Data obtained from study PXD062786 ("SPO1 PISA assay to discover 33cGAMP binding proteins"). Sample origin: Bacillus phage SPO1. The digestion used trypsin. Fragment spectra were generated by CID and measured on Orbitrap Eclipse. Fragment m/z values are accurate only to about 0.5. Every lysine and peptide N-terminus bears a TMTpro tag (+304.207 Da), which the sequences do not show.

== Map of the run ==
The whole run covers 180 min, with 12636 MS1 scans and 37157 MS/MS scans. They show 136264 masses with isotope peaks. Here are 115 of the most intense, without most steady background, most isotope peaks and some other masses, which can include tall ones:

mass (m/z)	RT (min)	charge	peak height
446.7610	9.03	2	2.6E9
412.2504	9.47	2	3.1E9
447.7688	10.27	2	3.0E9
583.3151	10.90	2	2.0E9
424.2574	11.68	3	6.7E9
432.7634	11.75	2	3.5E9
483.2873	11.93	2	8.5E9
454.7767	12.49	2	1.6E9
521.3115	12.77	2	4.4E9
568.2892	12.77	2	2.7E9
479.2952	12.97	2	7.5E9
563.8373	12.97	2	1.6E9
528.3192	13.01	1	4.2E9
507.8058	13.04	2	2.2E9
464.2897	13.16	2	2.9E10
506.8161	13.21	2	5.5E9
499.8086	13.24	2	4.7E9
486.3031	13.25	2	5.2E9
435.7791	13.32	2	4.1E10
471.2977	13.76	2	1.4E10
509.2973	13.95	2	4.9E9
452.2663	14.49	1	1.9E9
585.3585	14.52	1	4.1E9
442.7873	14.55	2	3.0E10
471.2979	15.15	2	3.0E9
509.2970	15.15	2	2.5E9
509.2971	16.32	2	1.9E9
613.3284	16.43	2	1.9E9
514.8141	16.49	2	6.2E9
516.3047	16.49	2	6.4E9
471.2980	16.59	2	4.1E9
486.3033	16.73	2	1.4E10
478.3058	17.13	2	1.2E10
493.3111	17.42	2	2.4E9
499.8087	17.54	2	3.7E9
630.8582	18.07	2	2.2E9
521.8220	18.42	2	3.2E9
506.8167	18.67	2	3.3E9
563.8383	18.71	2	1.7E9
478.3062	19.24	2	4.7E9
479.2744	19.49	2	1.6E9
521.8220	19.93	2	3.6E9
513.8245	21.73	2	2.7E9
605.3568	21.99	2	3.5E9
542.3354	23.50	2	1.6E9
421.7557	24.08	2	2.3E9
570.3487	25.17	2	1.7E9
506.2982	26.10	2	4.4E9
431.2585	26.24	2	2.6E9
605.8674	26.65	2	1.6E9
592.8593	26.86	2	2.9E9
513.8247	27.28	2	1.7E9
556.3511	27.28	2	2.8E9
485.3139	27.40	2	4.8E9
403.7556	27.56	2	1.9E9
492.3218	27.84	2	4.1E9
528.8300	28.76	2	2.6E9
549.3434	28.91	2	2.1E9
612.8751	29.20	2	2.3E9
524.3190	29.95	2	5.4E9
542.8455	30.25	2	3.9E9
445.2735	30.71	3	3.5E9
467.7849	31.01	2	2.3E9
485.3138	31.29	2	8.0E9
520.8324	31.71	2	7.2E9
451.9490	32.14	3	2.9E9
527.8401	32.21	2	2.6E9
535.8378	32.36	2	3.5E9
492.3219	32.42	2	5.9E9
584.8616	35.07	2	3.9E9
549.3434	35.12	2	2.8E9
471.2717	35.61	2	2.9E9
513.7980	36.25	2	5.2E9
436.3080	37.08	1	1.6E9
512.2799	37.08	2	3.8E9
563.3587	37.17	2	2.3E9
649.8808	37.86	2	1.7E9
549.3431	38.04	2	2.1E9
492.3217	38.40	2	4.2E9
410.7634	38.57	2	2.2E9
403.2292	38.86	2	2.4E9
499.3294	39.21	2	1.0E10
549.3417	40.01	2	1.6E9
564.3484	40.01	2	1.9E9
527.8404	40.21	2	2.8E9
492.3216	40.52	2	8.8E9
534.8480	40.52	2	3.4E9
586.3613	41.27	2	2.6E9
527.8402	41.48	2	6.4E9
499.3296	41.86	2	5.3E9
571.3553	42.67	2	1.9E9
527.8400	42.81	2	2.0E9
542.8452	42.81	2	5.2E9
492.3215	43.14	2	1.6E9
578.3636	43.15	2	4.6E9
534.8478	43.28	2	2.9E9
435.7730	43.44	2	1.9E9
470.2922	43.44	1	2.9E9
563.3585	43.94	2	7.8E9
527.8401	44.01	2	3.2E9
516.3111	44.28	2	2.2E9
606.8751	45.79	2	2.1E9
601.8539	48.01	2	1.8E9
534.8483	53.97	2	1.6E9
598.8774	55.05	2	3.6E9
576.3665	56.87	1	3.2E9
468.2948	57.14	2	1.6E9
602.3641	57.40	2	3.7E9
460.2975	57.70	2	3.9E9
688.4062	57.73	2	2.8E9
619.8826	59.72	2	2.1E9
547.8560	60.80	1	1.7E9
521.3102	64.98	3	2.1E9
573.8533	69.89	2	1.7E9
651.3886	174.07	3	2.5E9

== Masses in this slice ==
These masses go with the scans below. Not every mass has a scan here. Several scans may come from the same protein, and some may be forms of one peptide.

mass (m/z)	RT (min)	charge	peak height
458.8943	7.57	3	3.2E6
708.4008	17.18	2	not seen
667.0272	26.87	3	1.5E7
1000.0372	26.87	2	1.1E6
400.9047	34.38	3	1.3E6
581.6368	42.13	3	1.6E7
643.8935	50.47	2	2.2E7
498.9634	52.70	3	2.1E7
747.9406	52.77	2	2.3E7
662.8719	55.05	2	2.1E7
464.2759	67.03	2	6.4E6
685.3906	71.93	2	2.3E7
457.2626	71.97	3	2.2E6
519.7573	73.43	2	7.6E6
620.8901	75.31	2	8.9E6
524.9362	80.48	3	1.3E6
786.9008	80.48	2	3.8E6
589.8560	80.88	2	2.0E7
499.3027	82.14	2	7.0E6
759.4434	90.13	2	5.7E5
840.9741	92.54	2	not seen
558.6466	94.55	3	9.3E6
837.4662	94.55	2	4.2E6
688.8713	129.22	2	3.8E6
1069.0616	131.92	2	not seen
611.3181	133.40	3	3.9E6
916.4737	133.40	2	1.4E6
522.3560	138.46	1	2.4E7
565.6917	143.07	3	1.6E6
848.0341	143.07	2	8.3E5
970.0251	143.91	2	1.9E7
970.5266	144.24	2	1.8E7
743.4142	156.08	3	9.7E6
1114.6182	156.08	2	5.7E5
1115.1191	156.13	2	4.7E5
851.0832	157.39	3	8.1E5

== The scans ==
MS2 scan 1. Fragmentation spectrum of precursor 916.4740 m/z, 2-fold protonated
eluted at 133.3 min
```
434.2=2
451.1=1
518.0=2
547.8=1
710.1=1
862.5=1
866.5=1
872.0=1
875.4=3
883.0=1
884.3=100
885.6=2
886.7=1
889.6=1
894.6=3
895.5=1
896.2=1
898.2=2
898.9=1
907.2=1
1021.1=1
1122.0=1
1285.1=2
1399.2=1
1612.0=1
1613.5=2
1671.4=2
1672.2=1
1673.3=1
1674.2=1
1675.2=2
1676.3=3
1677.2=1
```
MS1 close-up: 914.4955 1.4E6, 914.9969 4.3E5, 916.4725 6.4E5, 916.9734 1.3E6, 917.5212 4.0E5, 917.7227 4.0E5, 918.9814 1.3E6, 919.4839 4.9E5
Explained peaks: none
Interpretation: EIYTLM(+15.99)NELTER, probability 0.90

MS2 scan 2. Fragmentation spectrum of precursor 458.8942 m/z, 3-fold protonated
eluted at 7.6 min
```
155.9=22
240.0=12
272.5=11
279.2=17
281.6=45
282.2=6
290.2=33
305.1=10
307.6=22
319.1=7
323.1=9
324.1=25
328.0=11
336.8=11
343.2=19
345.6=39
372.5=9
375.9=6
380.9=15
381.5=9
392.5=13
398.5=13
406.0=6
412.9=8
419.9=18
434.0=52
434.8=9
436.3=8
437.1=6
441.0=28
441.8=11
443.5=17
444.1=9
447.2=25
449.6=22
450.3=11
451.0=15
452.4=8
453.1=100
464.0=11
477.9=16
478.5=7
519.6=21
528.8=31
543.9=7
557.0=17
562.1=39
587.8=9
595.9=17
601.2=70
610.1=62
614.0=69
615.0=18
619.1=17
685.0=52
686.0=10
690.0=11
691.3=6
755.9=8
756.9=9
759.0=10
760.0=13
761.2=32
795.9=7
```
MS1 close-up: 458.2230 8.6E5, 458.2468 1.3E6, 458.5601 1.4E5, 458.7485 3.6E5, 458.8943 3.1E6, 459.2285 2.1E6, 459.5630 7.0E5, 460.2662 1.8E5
Explained peaks: y1 +H (155.9); y2 +Y (319.1); y3 +T (419.9); y4 +H (557.0); y4(2+) (279.2); y5 +G (614.0); y5(2+) (307.6); y6 +A (685.0); y6(2+) (343.2); b1 +E (434.0); b2 +Q (562.1); b2(2+) (281.6); b3(2+) +Q (345.6); b4 +A (761.2); b4(2+) (380.9); b6(2+) +GH (478.5); b7(2+) +T (528.8); b8(2+) +Y (610.1); b7-18(2+) (519.6); b8-18(2+) (601.2); a1 (406.0); b1 iso1 (434.8); y5 iso1 (615.0); y6 iso1 (686.0)
Interpretation: EQQAGHTYH, probability 0.99

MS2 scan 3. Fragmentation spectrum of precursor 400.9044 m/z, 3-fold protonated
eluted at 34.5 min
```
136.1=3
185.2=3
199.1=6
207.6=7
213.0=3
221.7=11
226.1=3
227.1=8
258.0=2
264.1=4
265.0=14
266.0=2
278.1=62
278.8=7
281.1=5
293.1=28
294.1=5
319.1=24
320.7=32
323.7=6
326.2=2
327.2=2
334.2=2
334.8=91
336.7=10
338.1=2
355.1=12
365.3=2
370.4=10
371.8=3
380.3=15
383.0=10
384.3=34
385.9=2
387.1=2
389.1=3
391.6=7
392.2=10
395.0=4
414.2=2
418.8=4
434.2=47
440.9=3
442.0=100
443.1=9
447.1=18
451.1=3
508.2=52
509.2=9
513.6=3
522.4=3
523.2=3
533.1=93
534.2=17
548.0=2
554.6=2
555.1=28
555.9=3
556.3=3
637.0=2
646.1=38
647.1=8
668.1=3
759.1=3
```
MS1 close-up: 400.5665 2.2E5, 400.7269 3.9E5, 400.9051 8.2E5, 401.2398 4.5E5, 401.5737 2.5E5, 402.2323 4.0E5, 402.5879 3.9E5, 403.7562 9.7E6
Explained peaks: y3 +GSR (319.1); y4 +D (434.2); y5 +V (533.1); y6 +L (646.1); y6(2+) (323.7); y7 +I (759.1); y7(2+) (380.3); b1(2+) +H (221.7); b2 +I (555.1); b2(2+) (278.1); b3 +L (668.1); b3(2+) (334.8); b4(2+) +V (384.3); b7(2+) +DGS (513.6); a1 (414.2); b1 or b5(2+) (442.0); y5 iso1 (534.2); y6 iso1 (647.1)
Interpretation: HILVDGSR, probability 0.95

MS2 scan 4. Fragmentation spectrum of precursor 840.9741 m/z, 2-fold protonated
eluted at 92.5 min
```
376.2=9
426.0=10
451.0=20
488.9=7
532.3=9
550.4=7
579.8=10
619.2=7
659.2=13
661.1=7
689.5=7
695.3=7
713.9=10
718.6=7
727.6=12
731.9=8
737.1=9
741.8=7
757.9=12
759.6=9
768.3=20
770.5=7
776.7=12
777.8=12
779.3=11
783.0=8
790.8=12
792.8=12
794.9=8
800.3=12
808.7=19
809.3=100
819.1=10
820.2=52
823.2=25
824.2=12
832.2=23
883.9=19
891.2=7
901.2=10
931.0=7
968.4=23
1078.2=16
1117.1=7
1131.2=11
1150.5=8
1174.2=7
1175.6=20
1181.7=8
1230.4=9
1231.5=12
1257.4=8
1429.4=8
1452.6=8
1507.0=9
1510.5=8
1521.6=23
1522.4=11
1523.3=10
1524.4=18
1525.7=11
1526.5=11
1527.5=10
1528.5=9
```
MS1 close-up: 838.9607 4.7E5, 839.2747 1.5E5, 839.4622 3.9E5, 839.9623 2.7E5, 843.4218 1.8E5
Explained peaks: y1 +K (451.0); y2 +V (550.4); b1 +A (376.2); b8 (1131.2); b9 +V (1230.4); y8-17 (1231.5); b3 or y2-18 (532.3); b7 or y6-18 (968.4)
Interpretation: AGVYSADYVK, probability 0.90

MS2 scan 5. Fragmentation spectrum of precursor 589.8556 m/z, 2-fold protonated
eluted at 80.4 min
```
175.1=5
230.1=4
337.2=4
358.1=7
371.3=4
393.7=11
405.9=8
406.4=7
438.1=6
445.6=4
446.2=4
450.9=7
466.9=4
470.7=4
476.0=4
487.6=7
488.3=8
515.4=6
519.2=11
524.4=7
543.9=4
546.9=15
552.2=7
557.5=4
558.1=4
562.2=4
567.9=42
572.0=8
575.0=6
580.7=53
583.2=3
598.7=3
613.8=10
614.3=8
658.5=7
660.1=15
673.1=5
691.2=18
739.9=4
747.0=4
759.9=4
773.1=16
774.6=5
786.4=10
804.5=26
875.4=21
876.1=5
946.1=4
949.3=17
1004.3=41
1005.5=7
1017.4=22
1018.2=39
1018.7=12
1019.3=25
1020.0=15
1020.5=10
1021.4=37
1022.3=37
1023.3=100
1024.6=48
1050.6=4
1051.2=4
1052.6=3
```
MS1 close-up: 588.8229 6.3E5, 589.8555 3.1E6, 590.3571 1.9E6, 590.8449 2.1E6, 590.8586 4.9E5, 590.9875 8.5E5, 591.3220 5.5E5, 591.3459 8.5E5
Explained peaks: y1 +R (175.1); y4 +LAE (488.3); y6 +AT (660.1); y7 +L (773.1); b1 +T (405.9); b2 +L (519.2); b4 +AT (691.2); b5 +L (804.5); b6 +A (875.4); b7 +E (1004.3); y3-17 (358.1); b4-18 (673.1); b5-18 (786.4); a3 (562.2); y5-17 or b3-18 (572.0); p-18(2+) (580.7); b7 iso1 (1005.5)
Interpretation: TLATLAER, probability 0.99

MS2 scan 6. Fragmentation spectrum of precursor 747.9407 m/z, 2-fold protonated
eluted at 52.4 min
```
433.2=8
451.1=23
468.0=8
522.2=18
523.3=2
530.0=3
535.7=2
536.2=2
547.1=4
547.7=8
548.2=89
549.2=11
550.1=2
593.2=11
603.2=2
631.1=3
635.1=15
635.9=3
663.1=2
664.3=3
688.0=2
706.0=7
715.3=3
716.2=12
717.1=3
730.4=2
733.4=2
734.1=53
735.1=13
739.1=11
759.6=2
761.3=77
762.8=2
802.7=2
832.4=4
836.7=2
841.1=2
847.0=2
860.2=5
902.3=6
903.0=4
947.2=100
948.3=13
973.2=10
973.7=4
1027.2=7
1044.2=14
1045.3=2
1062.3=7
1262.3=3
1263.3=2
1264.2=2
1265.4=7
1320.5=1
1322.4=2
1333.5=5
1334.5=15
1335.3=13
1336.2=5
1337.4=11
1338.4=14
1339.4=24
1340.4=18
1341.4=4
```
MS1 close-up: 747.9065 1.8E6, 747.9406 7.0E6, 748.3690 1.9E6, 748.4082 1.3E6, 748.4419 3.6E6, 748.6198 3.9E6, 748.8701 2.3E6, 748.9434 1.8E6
Explained peaks: y1 +K (451.1); y2 +A (522.2); y3 +A (593.2); y4 +A (664.3); y5 +P (761.3); y6 +V (860.2); y7 +S (947.2); y8 +D (1062.3); b2 +QD (548.2); b3 +S (635.1); b4 +V (734.1); b6 +PA (902.3); b7 +A (973.2); b8 +A (1044.2); b2-18 (530.0); b4-18 (716.2); b8-17 (1027.2); b1 or y1-18 (433.2); y2 iso1 (523.3); b2 iso1 (549.2); b3 iso1 (635.9); b4 iso1 (735.1); y7 iso1 (948.3)
Interpretation: QDSVPAAAK, probability 0.99

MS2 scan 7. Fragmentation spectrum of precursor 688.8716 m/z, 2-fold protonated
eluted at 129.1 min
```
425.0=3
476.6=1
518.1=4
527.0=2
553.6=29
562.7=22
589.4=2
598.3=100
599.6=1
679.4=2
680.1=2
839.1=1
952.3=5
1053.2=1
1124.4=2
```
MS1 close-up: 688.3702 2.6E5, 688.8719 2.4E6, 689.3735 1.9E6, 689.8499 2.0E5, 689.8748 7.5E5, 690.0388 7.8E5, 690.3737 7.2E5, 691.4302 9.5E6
Explained peaks: y4 (425.0); b6 (952.3); b8 +TA (1124.4)
Interpretation: YNGSLITAAY, probability 0.90

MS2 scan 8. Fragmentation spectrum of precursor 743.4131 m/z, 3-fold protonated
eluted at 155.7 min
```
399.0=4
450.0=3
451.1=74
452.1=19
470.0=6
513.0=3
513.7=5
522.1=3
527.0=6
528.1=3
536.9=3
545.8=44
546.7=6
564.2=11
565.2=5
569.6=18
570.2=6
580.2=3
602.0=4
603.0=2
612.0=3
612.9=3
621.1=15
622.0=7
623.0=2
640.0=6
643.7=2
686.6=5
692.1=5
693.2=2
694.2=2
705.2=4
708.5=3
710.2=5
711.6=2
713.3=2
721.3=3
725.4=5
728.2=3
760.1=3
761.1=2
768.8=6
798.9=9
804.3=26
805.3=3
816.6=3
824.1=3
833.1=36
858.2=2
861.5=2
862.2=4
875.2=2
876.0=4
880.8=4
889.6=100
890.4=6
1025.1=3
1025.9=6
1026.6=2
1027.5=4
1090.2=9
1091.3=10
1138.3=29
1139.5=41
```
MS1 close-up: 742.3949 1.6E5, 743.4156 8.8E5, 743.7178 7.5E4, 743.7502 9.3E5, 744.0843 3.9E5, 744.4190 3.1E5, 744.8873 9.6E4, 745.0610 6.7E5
Explained peaks: y1 +K (451.1); y2 +I (564.2); y3 +G (621.1); y4 +A (692.1); y8 (1090.2); y8(2+) (545.8); b5 (862.2); b7 +YL (1138.3); b7(2+) (569.6); b13(2+) (833.1); b14(2+) +I (889.6); b12(2+) or y5-17 (804.3); y1 iso1 (452.1); y2 iso1 (565.2); y3 iso1 (622.0); y4 iso1 (693.2)
Interpretation: VETLDYLPGDEAGIK, probability 0.99

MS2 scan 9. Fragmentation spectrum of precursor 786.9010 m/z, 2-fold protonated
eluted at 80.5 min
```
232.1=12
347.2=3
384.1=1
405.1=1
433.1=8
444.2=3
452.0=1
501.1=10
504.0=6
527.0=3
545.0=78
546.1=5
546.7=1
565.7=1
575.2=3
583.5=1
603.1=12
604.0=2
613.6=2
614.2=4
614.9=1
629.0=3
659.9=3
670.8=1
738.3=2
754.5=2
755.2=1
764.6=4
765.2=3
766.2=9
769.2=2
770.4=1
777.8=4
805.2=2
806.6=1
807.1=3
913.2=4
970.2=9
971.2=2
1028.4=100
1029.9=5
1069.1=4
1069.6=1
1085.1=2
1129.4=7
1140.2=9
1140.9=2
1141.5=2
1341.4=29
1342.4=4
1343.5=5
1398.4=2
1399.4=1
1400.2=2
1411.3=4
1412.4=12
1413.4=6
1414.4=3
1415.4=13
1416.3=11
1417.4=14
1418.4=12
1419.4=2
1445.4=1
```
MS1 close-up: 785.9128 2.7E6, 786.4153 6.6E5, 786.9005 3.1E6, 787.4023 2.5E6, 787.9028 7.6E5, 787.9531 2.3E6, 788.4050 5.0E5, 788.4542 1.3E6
Explained peaks: y2 +GR (232.1); y4 +PD (444.2); y5 +T (545.0); y6 +D (659.9); y7 +F (807.1); y8 +Y (970.2); y10 +AV (1140.2); b1 +Q (433.1); b2 +A (504.0); b3 +V (603.1); b4 +Y (766.2); b5 +F (913.2); b6 +D (1028.4); b7 +T (1129.4); b9 +PD (1341.4); y5-18 (527.0); a3 (575.2); p-18(2+) (777.8); y5 iso1 (546.1); b3 iso1 (604.0); y8 iso1 (971.2); b9 iso1 (1342.4)
Interpretation: QAVYFDTPDGR, probability 0.99

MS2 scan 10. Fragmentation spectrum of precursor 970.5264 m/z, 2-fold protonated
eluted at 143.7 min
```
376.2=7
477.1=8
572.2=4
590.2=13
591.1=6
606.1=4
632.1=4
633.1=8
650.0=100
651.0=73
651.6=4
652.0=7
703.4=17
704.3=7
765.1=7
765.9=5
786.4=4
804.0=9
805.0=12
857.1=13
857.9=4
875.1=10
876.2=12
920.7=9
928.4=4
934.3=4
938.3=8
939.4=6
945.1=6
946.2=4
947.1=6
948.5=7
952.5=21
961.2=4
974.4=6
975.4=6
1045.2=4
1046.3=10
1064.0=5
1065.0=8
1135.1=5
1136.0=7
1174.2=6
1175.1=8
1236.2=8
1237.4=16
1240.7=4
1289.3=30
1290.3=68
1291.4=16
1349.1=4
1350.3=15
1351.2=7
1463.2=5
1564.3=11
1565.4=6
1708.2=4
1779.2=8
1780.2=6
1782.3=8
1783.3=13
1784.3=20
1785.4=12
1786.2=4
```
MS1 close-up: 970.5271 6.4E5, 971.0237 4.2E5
Explained peaks: y6 (650.0); y7 +D (765.1); y12 (1236.2); b1 +A (376.2); b2 +T (477.1); b3 +I (590.2); b4 +L (703.4); b5 +T (804.0); b6 +A (875.1); b7 +V (974.4); b10 +AED (1289.3); y6-18 (632.1); y6-17 (633.1); y8-18 (876.2); y10-18 (1046.3); b3-18 (572.2); b5-18 (786.4); b3 iso1 (591.1); b4 iso1 (704.3)
Interpretation: ATILTAVAEDPTGYGR selected as M+1, probability 0.99

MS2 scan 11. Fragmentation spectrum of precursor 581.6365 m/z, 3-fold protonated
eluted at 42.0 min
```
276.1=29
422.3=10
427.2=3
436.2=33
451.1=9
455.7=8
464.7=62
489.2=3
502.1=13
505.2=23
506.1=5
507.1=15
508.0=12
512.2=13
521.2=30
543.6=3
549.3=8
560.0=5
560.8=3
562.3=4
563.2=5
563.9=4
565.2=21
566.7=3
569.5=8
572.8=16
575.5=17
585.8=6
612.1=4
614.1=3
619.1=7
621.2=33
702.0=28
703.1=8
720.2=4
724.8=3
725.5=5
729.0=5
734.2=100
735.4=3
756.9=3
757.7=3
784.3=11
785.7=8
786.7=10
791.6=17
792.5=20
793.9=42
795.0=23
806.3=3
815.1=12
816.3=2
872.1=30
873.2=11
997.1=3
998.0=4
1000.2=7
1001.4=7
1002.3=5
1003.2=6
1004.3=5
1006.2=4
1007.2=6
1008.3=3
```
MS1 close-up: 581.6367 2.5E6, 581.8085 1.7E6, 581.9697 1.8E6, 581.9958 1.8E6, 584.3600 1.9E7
Explained peaks: y2 +TR (276.1); y4 +PE (502.1); y6 +EA (702.0); y7 +I (815.1); y8 +G (872.1); y9(2+) +H (505.2); b6(2+) (464.7); b7(2+) +I (521.2); b8(2+) +E (585.8); b9(2+) +A (621.2); b7-18(2+) (512.2); b4 or b11(2+) (734.2); p-18(3+) (575.5); y6 iso1 (703.1); y7 iso1 (816.3); y8 iso1 (873.2)
Interpretation: NSIDHGIEAPETR, probability 0.99

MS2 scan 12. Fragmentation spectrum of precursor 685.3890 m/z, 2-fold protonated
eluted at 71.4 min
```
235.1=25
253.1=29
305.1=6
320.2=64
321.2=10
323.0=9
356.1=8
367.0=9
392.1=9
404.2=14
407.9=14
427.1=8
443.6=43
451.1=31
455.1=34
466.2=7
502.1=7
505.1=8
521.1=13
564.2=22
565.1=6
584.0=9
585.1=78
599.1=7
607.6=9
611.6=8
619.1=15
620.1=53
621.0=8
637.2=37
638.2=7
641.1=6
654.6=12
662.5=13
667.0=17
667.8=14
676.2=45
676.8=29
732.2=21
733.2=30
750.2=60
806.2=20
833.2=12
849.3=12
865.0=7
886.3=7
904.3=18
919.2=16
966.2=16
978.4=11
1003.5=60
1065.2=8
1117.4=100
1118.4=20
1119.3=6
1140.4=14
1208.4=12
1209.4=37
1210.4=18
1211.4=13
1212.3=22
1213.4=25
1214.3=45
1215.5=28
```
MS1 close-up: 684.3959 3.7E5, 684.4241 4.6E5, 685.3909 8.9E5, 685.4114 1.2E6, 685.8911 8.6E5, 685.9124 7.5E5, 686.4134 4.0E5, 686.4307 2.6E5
Explained peaks: y2 +PH (253.1); y3 +N (367.0); y4 +V (466.2); y6(2+) +TA (320.2); y10 (978.4); b1 +S (392.1); b4 +AGV (619.1); b5 +I (732.2); b6 +T (833.2); b7 +A (904.3); b8 +V (1003.5); b9 +N (1117.4); b10 +P (1214.3); b3-18 (502.1); b7-18 (886.3); p-18(2+) (676.2); b9 iso1 (1118.4)
Interpretation: SAGVITAVNPH, probability 0.99

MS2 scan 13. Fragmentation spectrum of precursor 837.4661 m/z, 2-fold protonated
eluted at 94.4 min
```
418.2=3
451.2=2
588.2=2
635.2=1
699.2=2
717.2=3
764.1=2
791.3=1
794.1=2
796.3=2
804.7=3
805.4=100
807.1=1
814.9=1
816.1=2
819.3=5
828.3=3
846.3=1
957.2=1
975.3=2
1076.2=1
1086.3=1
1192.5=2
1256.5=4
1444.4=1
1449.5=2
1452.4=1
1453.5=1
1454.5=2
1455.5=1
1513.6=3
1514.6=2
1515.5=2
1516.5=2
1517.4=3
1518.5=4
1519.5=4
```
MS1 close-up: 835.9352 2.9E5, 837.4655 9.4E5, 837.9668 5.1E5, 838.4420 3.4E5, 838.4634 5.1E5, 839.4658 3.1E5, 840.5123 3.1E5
Explained peaks: y1 +K (451.2); y8 (1256.5); b1 +L (418.2); b4 +GLE (717.2); b6 +EE (975.3)
Interpretation: LGLEEETM(+15.99)K, probability 0.90

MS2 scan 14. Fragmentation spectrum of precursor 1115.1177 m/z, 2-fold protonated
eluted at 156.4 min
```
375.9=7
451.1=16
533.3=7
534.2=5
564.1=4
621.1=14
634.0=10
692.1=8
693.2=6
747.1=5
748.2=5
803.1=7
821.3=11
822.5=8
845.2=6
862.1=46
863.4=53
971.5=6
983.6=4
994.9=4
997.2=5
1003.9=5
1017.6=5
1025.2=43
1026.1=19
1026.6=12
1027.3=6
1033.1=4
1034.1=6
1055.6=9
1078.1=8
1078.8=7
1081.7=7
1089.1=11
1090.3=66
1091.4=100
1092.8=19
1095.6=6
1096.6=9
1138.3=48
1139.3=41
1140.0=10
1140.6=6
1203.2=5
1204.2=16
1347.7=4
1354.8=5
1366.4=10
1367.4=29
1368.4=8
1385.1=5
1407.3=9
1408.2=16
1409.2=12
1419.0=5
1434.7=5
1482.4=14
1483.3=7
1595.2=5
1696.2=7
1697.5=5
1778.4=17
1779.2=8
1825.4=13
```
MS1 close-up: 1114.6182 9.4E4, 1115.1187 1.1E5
Explained peaks: y1 +K (451.1); y2 +I (564.1); y3 +G (621.1); y4 +A (692.1); y5 +E (821.3); y8 +PGD (1090.3); y9 +L (1203.2); y10 +Y (1366.4); b2 +VE (533.3); b3 +T (634.0); b4 +L (747.1); b5 +D (862.1); b6 +Y (1025.2); b7 +L (1138.3); b10 +PGD (1407.3); y5-18 (803.1); b5-17 (845.2); a1 (375.9); a6 (997.2); b6 iso1 (1026.1); b7 iso1 (1139.3)
Interpretation: VETLDYLPGDEAGIK selected as M+1, probability 0.99

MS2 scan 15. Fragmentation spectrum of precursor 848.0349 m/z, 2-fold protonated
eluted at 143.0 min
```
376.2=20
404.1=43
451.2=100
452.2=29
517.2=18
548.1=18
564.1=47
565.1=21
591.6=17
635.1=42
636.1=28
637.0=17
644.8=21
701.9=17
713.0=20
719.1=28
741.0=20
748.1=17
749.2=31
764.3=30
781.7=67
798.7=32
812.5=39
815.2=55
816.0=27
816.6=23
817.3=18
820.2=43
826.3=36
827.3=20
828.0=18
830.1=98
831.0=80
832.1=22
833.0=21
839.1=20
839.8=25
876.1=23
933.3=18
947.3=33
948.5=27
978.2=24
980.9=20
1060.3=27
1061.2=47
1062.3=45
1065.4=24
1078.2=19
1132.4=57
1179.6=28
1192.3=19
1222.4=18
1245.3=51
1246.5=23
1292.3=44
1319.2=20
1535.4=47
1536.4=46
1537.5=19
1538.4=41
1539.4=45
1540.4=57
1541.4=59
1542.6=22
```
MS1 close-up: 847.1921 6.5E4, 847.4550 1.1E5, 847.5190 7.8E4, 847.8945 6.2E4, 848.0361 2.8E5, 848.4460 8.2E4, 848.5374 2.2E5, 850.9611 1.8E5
Explained peaks: y1 +K (451.2); y2 +L (564.1); y3 +A (635.1); y4 +L (748.1); b1 +V (404.1); b2 +L (517.2); b7 (947.3); b8 +L (1060.3); a1 (376.2); b6 or y6 (876.1); p-18(2+) (839.1); y1 iso1 (452.2); y2 iso1 (565.1)
Interpretation: VLNSTGALALK, probability 0.99

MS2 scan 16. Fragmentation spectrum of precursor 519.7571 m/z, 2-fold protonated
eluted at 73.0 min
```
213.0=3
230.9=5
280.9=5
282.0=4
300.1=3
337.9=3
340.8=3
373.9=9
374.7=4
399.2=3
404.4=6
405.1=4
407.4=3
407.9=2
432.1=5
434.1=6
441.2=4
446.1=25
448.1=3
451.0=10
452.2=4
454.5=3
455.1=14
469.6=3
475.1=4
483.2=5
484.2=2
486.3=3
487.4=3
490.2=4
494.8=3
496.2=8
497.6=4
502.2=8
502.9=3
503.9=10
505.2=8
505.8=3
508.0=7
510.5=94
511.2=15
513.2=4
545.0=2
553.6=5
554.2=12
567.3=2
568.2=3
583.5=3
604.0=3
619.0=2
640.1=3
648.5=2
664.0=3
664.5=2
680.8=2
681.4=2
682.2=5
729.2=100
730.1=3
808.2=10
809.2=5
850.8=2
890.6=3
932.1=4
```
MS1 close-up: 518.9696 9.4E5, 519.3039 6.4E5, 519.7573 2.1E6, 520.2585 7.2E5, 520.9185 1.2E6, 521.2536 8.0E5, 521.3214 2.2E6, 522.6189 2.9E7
Explained peaks: none
Interpretation: not identified

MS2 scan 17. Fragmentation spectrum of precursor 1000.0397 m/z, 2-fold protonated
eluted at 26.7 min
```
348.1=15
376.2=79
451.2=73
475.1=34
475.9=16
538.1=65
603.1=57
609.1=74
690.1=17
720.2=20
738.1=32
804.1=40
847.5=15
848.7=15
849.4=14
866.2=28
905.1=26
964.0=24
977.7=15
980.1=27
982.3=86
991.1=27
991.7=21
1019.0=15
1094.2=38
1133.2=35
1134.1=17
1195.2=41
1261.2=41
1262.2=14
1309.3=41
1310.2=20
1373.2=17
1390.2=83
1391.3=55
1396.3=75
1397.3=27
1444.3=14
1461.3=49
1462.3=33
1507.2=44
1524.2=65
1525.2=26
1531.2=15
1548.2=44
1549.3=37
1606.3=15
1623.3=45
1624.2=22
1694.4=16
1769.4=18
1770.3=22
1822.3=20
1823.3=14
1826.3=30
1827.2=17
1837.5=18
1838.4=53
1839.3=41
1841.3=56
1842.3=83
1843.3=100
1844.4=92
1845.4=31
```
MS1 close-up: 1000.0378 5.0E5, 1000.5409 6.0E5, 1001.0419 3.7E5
Explained peaks: y1 +K (451.2); y2 +S (538.1); y3 +A (609.1); y4 +E (738.1); y5 +Q (866.2); y6 +N (980.1); y7 +N (1094.2); y8 +T (1195.2); y9 +N (1309.3); y10 +S (1396.3); b2 +AV (475.1); b3 +Q (603.1); b4 +S (690.1); b5 +N (804.1); b6 +T (905.1); b8 +NN (1133.2); b9 +Q (1261.2); b10 +E (1390.2); b11 +A (1461.3); y4-18 (720.2); y12-17 (1606.3); b10-17 (1373.2); b11-17 (1444.3); a1 (348.1); b8 iso1 (1134.1); b9 iso1 (1262.2); y9 iso1 (1310.2); b10 iso1 (1391.3); y10 iso1 (1397.3); b11 iso1 (1462.3)
Interpretation: AVQSNTNNQEASK, probability 0.99

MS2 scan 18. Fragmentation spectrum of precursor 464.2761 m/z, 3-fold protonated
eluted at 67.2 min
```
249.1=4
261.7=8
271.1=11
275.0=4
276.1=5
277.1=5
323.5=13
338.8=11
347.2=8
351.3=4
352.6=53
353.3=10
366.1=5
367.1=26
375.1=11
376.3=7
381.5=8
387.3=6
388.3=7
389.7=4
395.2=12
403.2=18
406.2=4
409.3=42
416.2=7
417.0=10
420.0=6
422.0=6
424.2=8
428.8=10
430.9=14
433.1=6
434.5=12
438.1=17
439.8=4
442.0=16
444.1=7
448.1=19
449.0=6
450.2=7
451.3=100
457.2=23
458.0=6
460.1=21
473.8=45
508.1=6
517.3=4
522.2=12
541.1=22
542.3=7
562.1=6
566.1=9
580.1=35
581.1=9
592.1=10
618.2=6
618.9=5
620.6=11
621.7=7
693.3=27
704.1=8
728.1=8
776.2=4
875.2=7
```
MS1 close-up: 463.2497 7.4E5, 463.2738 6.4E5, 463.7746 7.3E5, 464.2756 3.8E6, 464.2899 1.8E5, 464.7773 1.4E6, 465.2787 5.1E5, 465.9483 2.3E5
Explained peaks: none
Interpretation: unidentified

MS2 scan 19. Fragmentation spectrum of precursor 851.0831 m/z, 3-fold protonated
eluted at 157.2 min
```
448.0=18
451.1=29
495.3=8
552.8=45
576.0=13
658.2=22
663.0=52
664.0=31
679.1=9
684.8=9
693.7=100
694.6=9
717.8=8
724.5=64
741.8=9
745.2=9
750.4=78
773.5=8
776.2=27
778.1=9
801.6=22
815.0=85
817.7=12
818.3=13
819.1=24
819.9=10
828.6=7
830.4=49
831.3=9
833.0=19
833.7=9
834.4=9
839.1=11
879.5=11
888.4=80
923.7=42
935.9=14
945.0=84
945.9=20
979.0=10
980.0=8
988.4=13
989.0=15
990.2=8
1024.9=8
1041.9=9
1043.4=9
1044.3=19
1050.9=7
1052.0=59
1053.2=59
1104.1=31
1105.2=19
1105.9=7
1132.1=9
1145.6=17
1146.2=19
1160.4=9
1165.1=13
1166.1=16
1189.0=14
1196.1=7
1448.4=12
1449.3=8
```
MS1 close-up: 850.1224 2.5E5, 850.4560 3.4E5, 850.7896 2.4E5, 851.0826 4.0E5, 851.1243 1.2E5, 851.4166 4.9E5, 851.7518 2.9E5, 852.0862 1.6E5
Explained peaks: y3 +WSR (448.0); y4 +Q (576.0); y5 +S (663.0); y6 +I (776.2); y12(2+) (724.5); b6(2+) (495.3); b7 +D (1104.1); b7(2+) (552.8); b10(2+) +PNA (693.7); b11(2+) +I (750.4); b12(2+) +E (815.0); b13(2+) +F (888.4); b14(2+) +I (945.0); b15(2+) +S (988.4); b17(2+) +QW (1145.6); b18(2+) +S (1189.0); b10-18(2+) (684.8); b14-18(2+) (935.9); b16-18(2+) (1043.4); b3 or b9(2+) (658.2); b7 iso1 (1105.2)
Interpretation: HTDTTEDPNAIEFISQWSR, probability 0.99

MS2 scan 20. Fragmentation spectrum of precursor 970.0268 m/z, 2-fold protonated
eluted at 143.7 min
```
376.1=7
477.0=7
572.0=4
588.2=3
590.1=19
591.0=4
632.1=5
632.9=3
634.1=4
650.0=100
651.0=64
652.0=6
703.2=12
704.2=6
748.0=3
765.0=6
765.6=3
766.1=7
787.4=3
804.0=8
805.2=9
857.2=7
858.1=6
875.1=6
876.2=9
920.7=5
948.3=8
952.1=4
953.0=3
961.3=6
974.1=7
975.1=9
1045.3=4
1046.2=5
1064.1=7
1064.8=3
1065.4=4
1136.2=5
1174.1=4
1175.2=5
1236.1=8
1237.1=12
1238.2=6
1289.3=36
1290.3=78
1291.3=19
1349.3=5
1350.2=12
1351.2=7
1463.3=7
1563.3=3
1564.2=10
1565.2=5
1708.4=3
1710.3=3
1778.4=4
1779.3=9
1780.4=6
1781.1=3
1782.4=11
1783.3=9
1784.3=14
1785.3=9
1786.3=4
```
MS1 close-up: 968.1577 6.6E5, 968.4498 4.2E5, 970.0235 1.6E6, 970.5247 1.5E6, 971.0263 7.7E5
Explained peaks: y6 (650.0); y7 +D (765.0); y10 +VAE (1064.1); y13 +LTA (1349.3); b1 +A (376.1); b2 +T (477.0); b3 +I (590.1); b4 +L (703.2); b5 +T (804.0); b6 +A (875.1); b8 +VA (1045.3); b10 +ED (1289.3); y6-18 (632.1); y7-17 (748.0); y8-18 (876.2); y9-17 (948.3); y10-18 (1046.2); b3-18 (572.0); b6-18 (857.2); b3 iso1 (591.0); b4 iso1 (704.2)
Interpretation: ATILTAVAEDPTGYGR, probability 0.99

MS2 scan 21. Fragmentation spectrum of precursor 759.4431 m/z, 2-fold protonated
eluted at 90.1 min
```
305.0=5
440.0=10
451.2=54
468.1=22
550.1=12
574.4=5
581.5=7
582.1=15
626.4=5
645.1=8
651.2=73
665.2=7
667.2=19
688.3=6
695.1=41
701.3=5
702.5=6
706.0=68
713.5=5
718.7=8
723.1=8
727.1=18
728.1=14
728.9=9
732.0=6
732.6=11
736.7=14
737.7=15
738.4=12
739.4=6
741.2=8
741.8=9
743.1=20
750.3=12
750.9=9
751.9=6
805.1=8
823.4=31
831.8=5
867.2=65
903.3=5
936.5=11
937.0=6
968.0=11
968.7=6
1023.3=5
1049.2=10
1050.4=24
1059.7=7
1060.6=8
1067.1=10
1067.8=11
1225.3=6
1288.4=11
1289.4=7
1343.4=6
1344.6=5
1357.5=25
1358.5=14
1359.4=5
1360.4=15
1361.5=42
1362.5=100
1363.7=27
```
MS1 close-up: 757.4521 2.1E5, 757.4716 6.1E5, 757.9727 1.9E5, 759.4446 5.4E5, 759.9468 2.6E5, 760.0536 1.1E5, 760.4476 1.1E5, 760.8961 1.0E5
Explained peaks: y1 +K (451.2); y2 +V (550.1); y3 +T (651.2); y5 +GD (823.4); y6 +I (936.5); y7 +N (1050.4); b1 +Y (468.1); b2 +N (582.1); b3 +I (695.1); b5 +GD (867.2); b7-18 (1049.2); a1 (440.0); a3 (667.2); p-18(2+) (750.3)
Interpretation: YNIGDTVK, probability 0.98

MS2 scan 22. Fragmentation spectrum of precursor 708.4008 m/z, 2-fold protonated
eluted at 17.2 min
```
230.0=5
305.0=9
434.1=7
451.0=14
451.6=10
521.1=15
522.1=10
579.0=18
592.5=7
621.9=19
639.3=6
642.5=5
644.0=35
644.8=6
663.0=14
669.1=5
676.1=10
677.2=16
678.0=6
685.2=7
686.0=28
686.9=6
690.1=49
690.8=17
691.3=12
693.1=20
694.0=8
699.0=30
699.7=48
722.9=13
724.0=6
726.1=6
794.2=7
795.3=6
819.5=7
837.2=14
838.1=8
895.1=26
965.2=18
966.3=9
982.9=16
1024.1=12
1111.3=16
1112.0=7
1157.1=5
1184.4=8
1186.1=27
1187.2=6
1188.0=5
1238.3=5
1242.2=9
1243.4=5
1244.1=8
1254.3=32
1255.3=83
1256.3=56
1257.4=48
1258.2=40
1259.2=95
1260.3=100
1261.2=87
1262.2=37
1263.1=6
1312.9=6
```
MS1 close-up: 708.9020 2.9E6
Explained peaks: y1 +K (451.0); y2 +Q (579.0); y3 +N (693.1); y4 +T (794.2); y5 +T (895.1); y6 +E (1024.1); b2 +SE (521.1); b3 +T (621.9); b4 +T (722.9); b5 +N (837.2); b6 +Q (965.2); y1-17 (434.1); y3-17 (676.1); p-18(2+) (699.0); y3 iso1 (694.0); b4 iso1 (724.0); b5 iso1 (838.1); b6 iso1 (966.3)
Interpretation: SETTNQK, probability 0.90

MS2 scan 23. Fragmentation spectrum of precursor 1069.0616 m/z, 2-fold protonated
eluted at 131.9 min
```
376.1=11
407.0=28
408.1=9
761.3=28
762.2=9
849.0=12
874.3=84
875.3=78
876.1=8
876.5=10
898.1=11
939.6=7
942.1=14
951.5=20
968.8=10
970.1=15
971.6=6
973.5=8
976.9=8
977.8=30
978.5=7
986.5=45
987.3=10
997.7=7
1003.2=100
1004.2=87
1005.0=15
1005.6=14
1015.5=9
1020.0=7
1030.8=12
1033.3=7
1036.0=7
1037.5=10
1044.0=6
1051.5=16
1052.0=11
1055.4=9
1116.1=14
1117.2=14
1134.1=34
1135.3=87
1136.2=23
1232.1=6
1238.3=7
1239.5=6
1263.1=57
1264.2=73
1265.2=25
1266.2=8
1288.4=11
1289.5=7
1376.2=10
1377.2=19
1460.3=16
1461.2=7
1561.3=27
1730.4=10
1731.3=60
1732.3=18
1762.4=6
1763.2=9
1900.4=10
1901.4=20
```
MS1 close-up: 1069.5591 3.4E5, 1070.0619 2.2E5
Explained peaks: y4 (407.0); y9 (849.0); y11 +TS (1037.5); y12 +P (1134.1); y13 +E (1263.1); b1 +A (376.1); b5 (761.3); b6 +I (874.3); b7 +E (1003.2); b10 +PTS (1288.4); b7-17 (986.5); y4 iso1 (408.1); b5 iso1 (762.2); b10 iso1 (1289.5)
Interpretation: AGNTIIEPTSGNTGIGLAM(+15.99), probability 0.99

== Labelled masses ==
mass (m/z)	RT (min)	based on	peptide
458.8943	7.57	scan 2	EQQAGHTYH
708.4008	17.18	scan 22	SETTNQK
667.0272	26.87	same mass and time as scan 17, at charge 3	AVQSNTNNQEASK
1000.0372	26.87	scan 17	AVQSNTNNQEASK
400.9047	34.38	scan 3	HILVDGSR
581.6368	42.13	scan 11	NSIDHGIEAPETR
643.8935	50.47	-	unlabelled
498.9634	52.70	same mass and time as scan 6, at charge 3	QDSVPAAAK
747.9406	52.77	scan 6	QDSVPAAAK
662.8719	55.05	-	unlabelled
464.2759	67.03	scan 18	unlabelled
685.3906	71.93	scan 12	SAGVITAVNPH
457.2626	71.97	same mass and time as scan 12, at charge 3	SAGVITAVNPH
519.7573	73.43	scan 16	unlabelled
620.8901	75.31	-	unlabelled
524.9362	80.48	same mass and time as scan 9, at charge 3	QAVYFDTPDGR
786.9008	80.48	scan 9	QAVYFDTPDGR
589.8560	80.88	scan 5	TLATLAER
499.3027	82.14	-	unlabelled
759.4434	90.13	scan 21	YNIGDTVK
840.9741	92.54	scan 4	AGVYSADYVK
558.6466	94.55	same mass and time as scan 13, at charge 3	LGLEEETM(+15.99)K
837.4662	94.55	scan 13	LGLEEETM(+15.99)K
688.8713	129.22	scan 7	YNGSLITAAY
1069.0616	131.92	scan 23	AGNTIIEPTSGNTGIGLAM(+15.99)
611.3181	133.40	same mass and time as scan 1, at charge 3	EIYTLM(+15.99)NELTER
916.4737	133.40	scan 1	EIYTLM(+15.99)NELTER
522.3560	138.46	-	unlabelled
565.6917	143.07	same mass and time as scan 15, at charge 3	VLNSTGALALK
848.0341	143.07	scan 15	VLNSTGALALK
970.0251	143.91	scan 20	ATILTAVAEDPTGYGR
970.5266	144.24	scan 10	ATILTAVAEDPTGYGR selected as M+1
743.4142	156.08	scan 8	VETLDYLPGDEAGIK
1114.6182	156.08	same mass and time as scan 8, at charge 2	VETLDYLPGDEAGIK
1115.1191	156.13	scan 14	VETLDYLPGDEAGIK selected as M+1
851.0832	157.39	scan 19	HTDTTEDPNAIEFISQWSR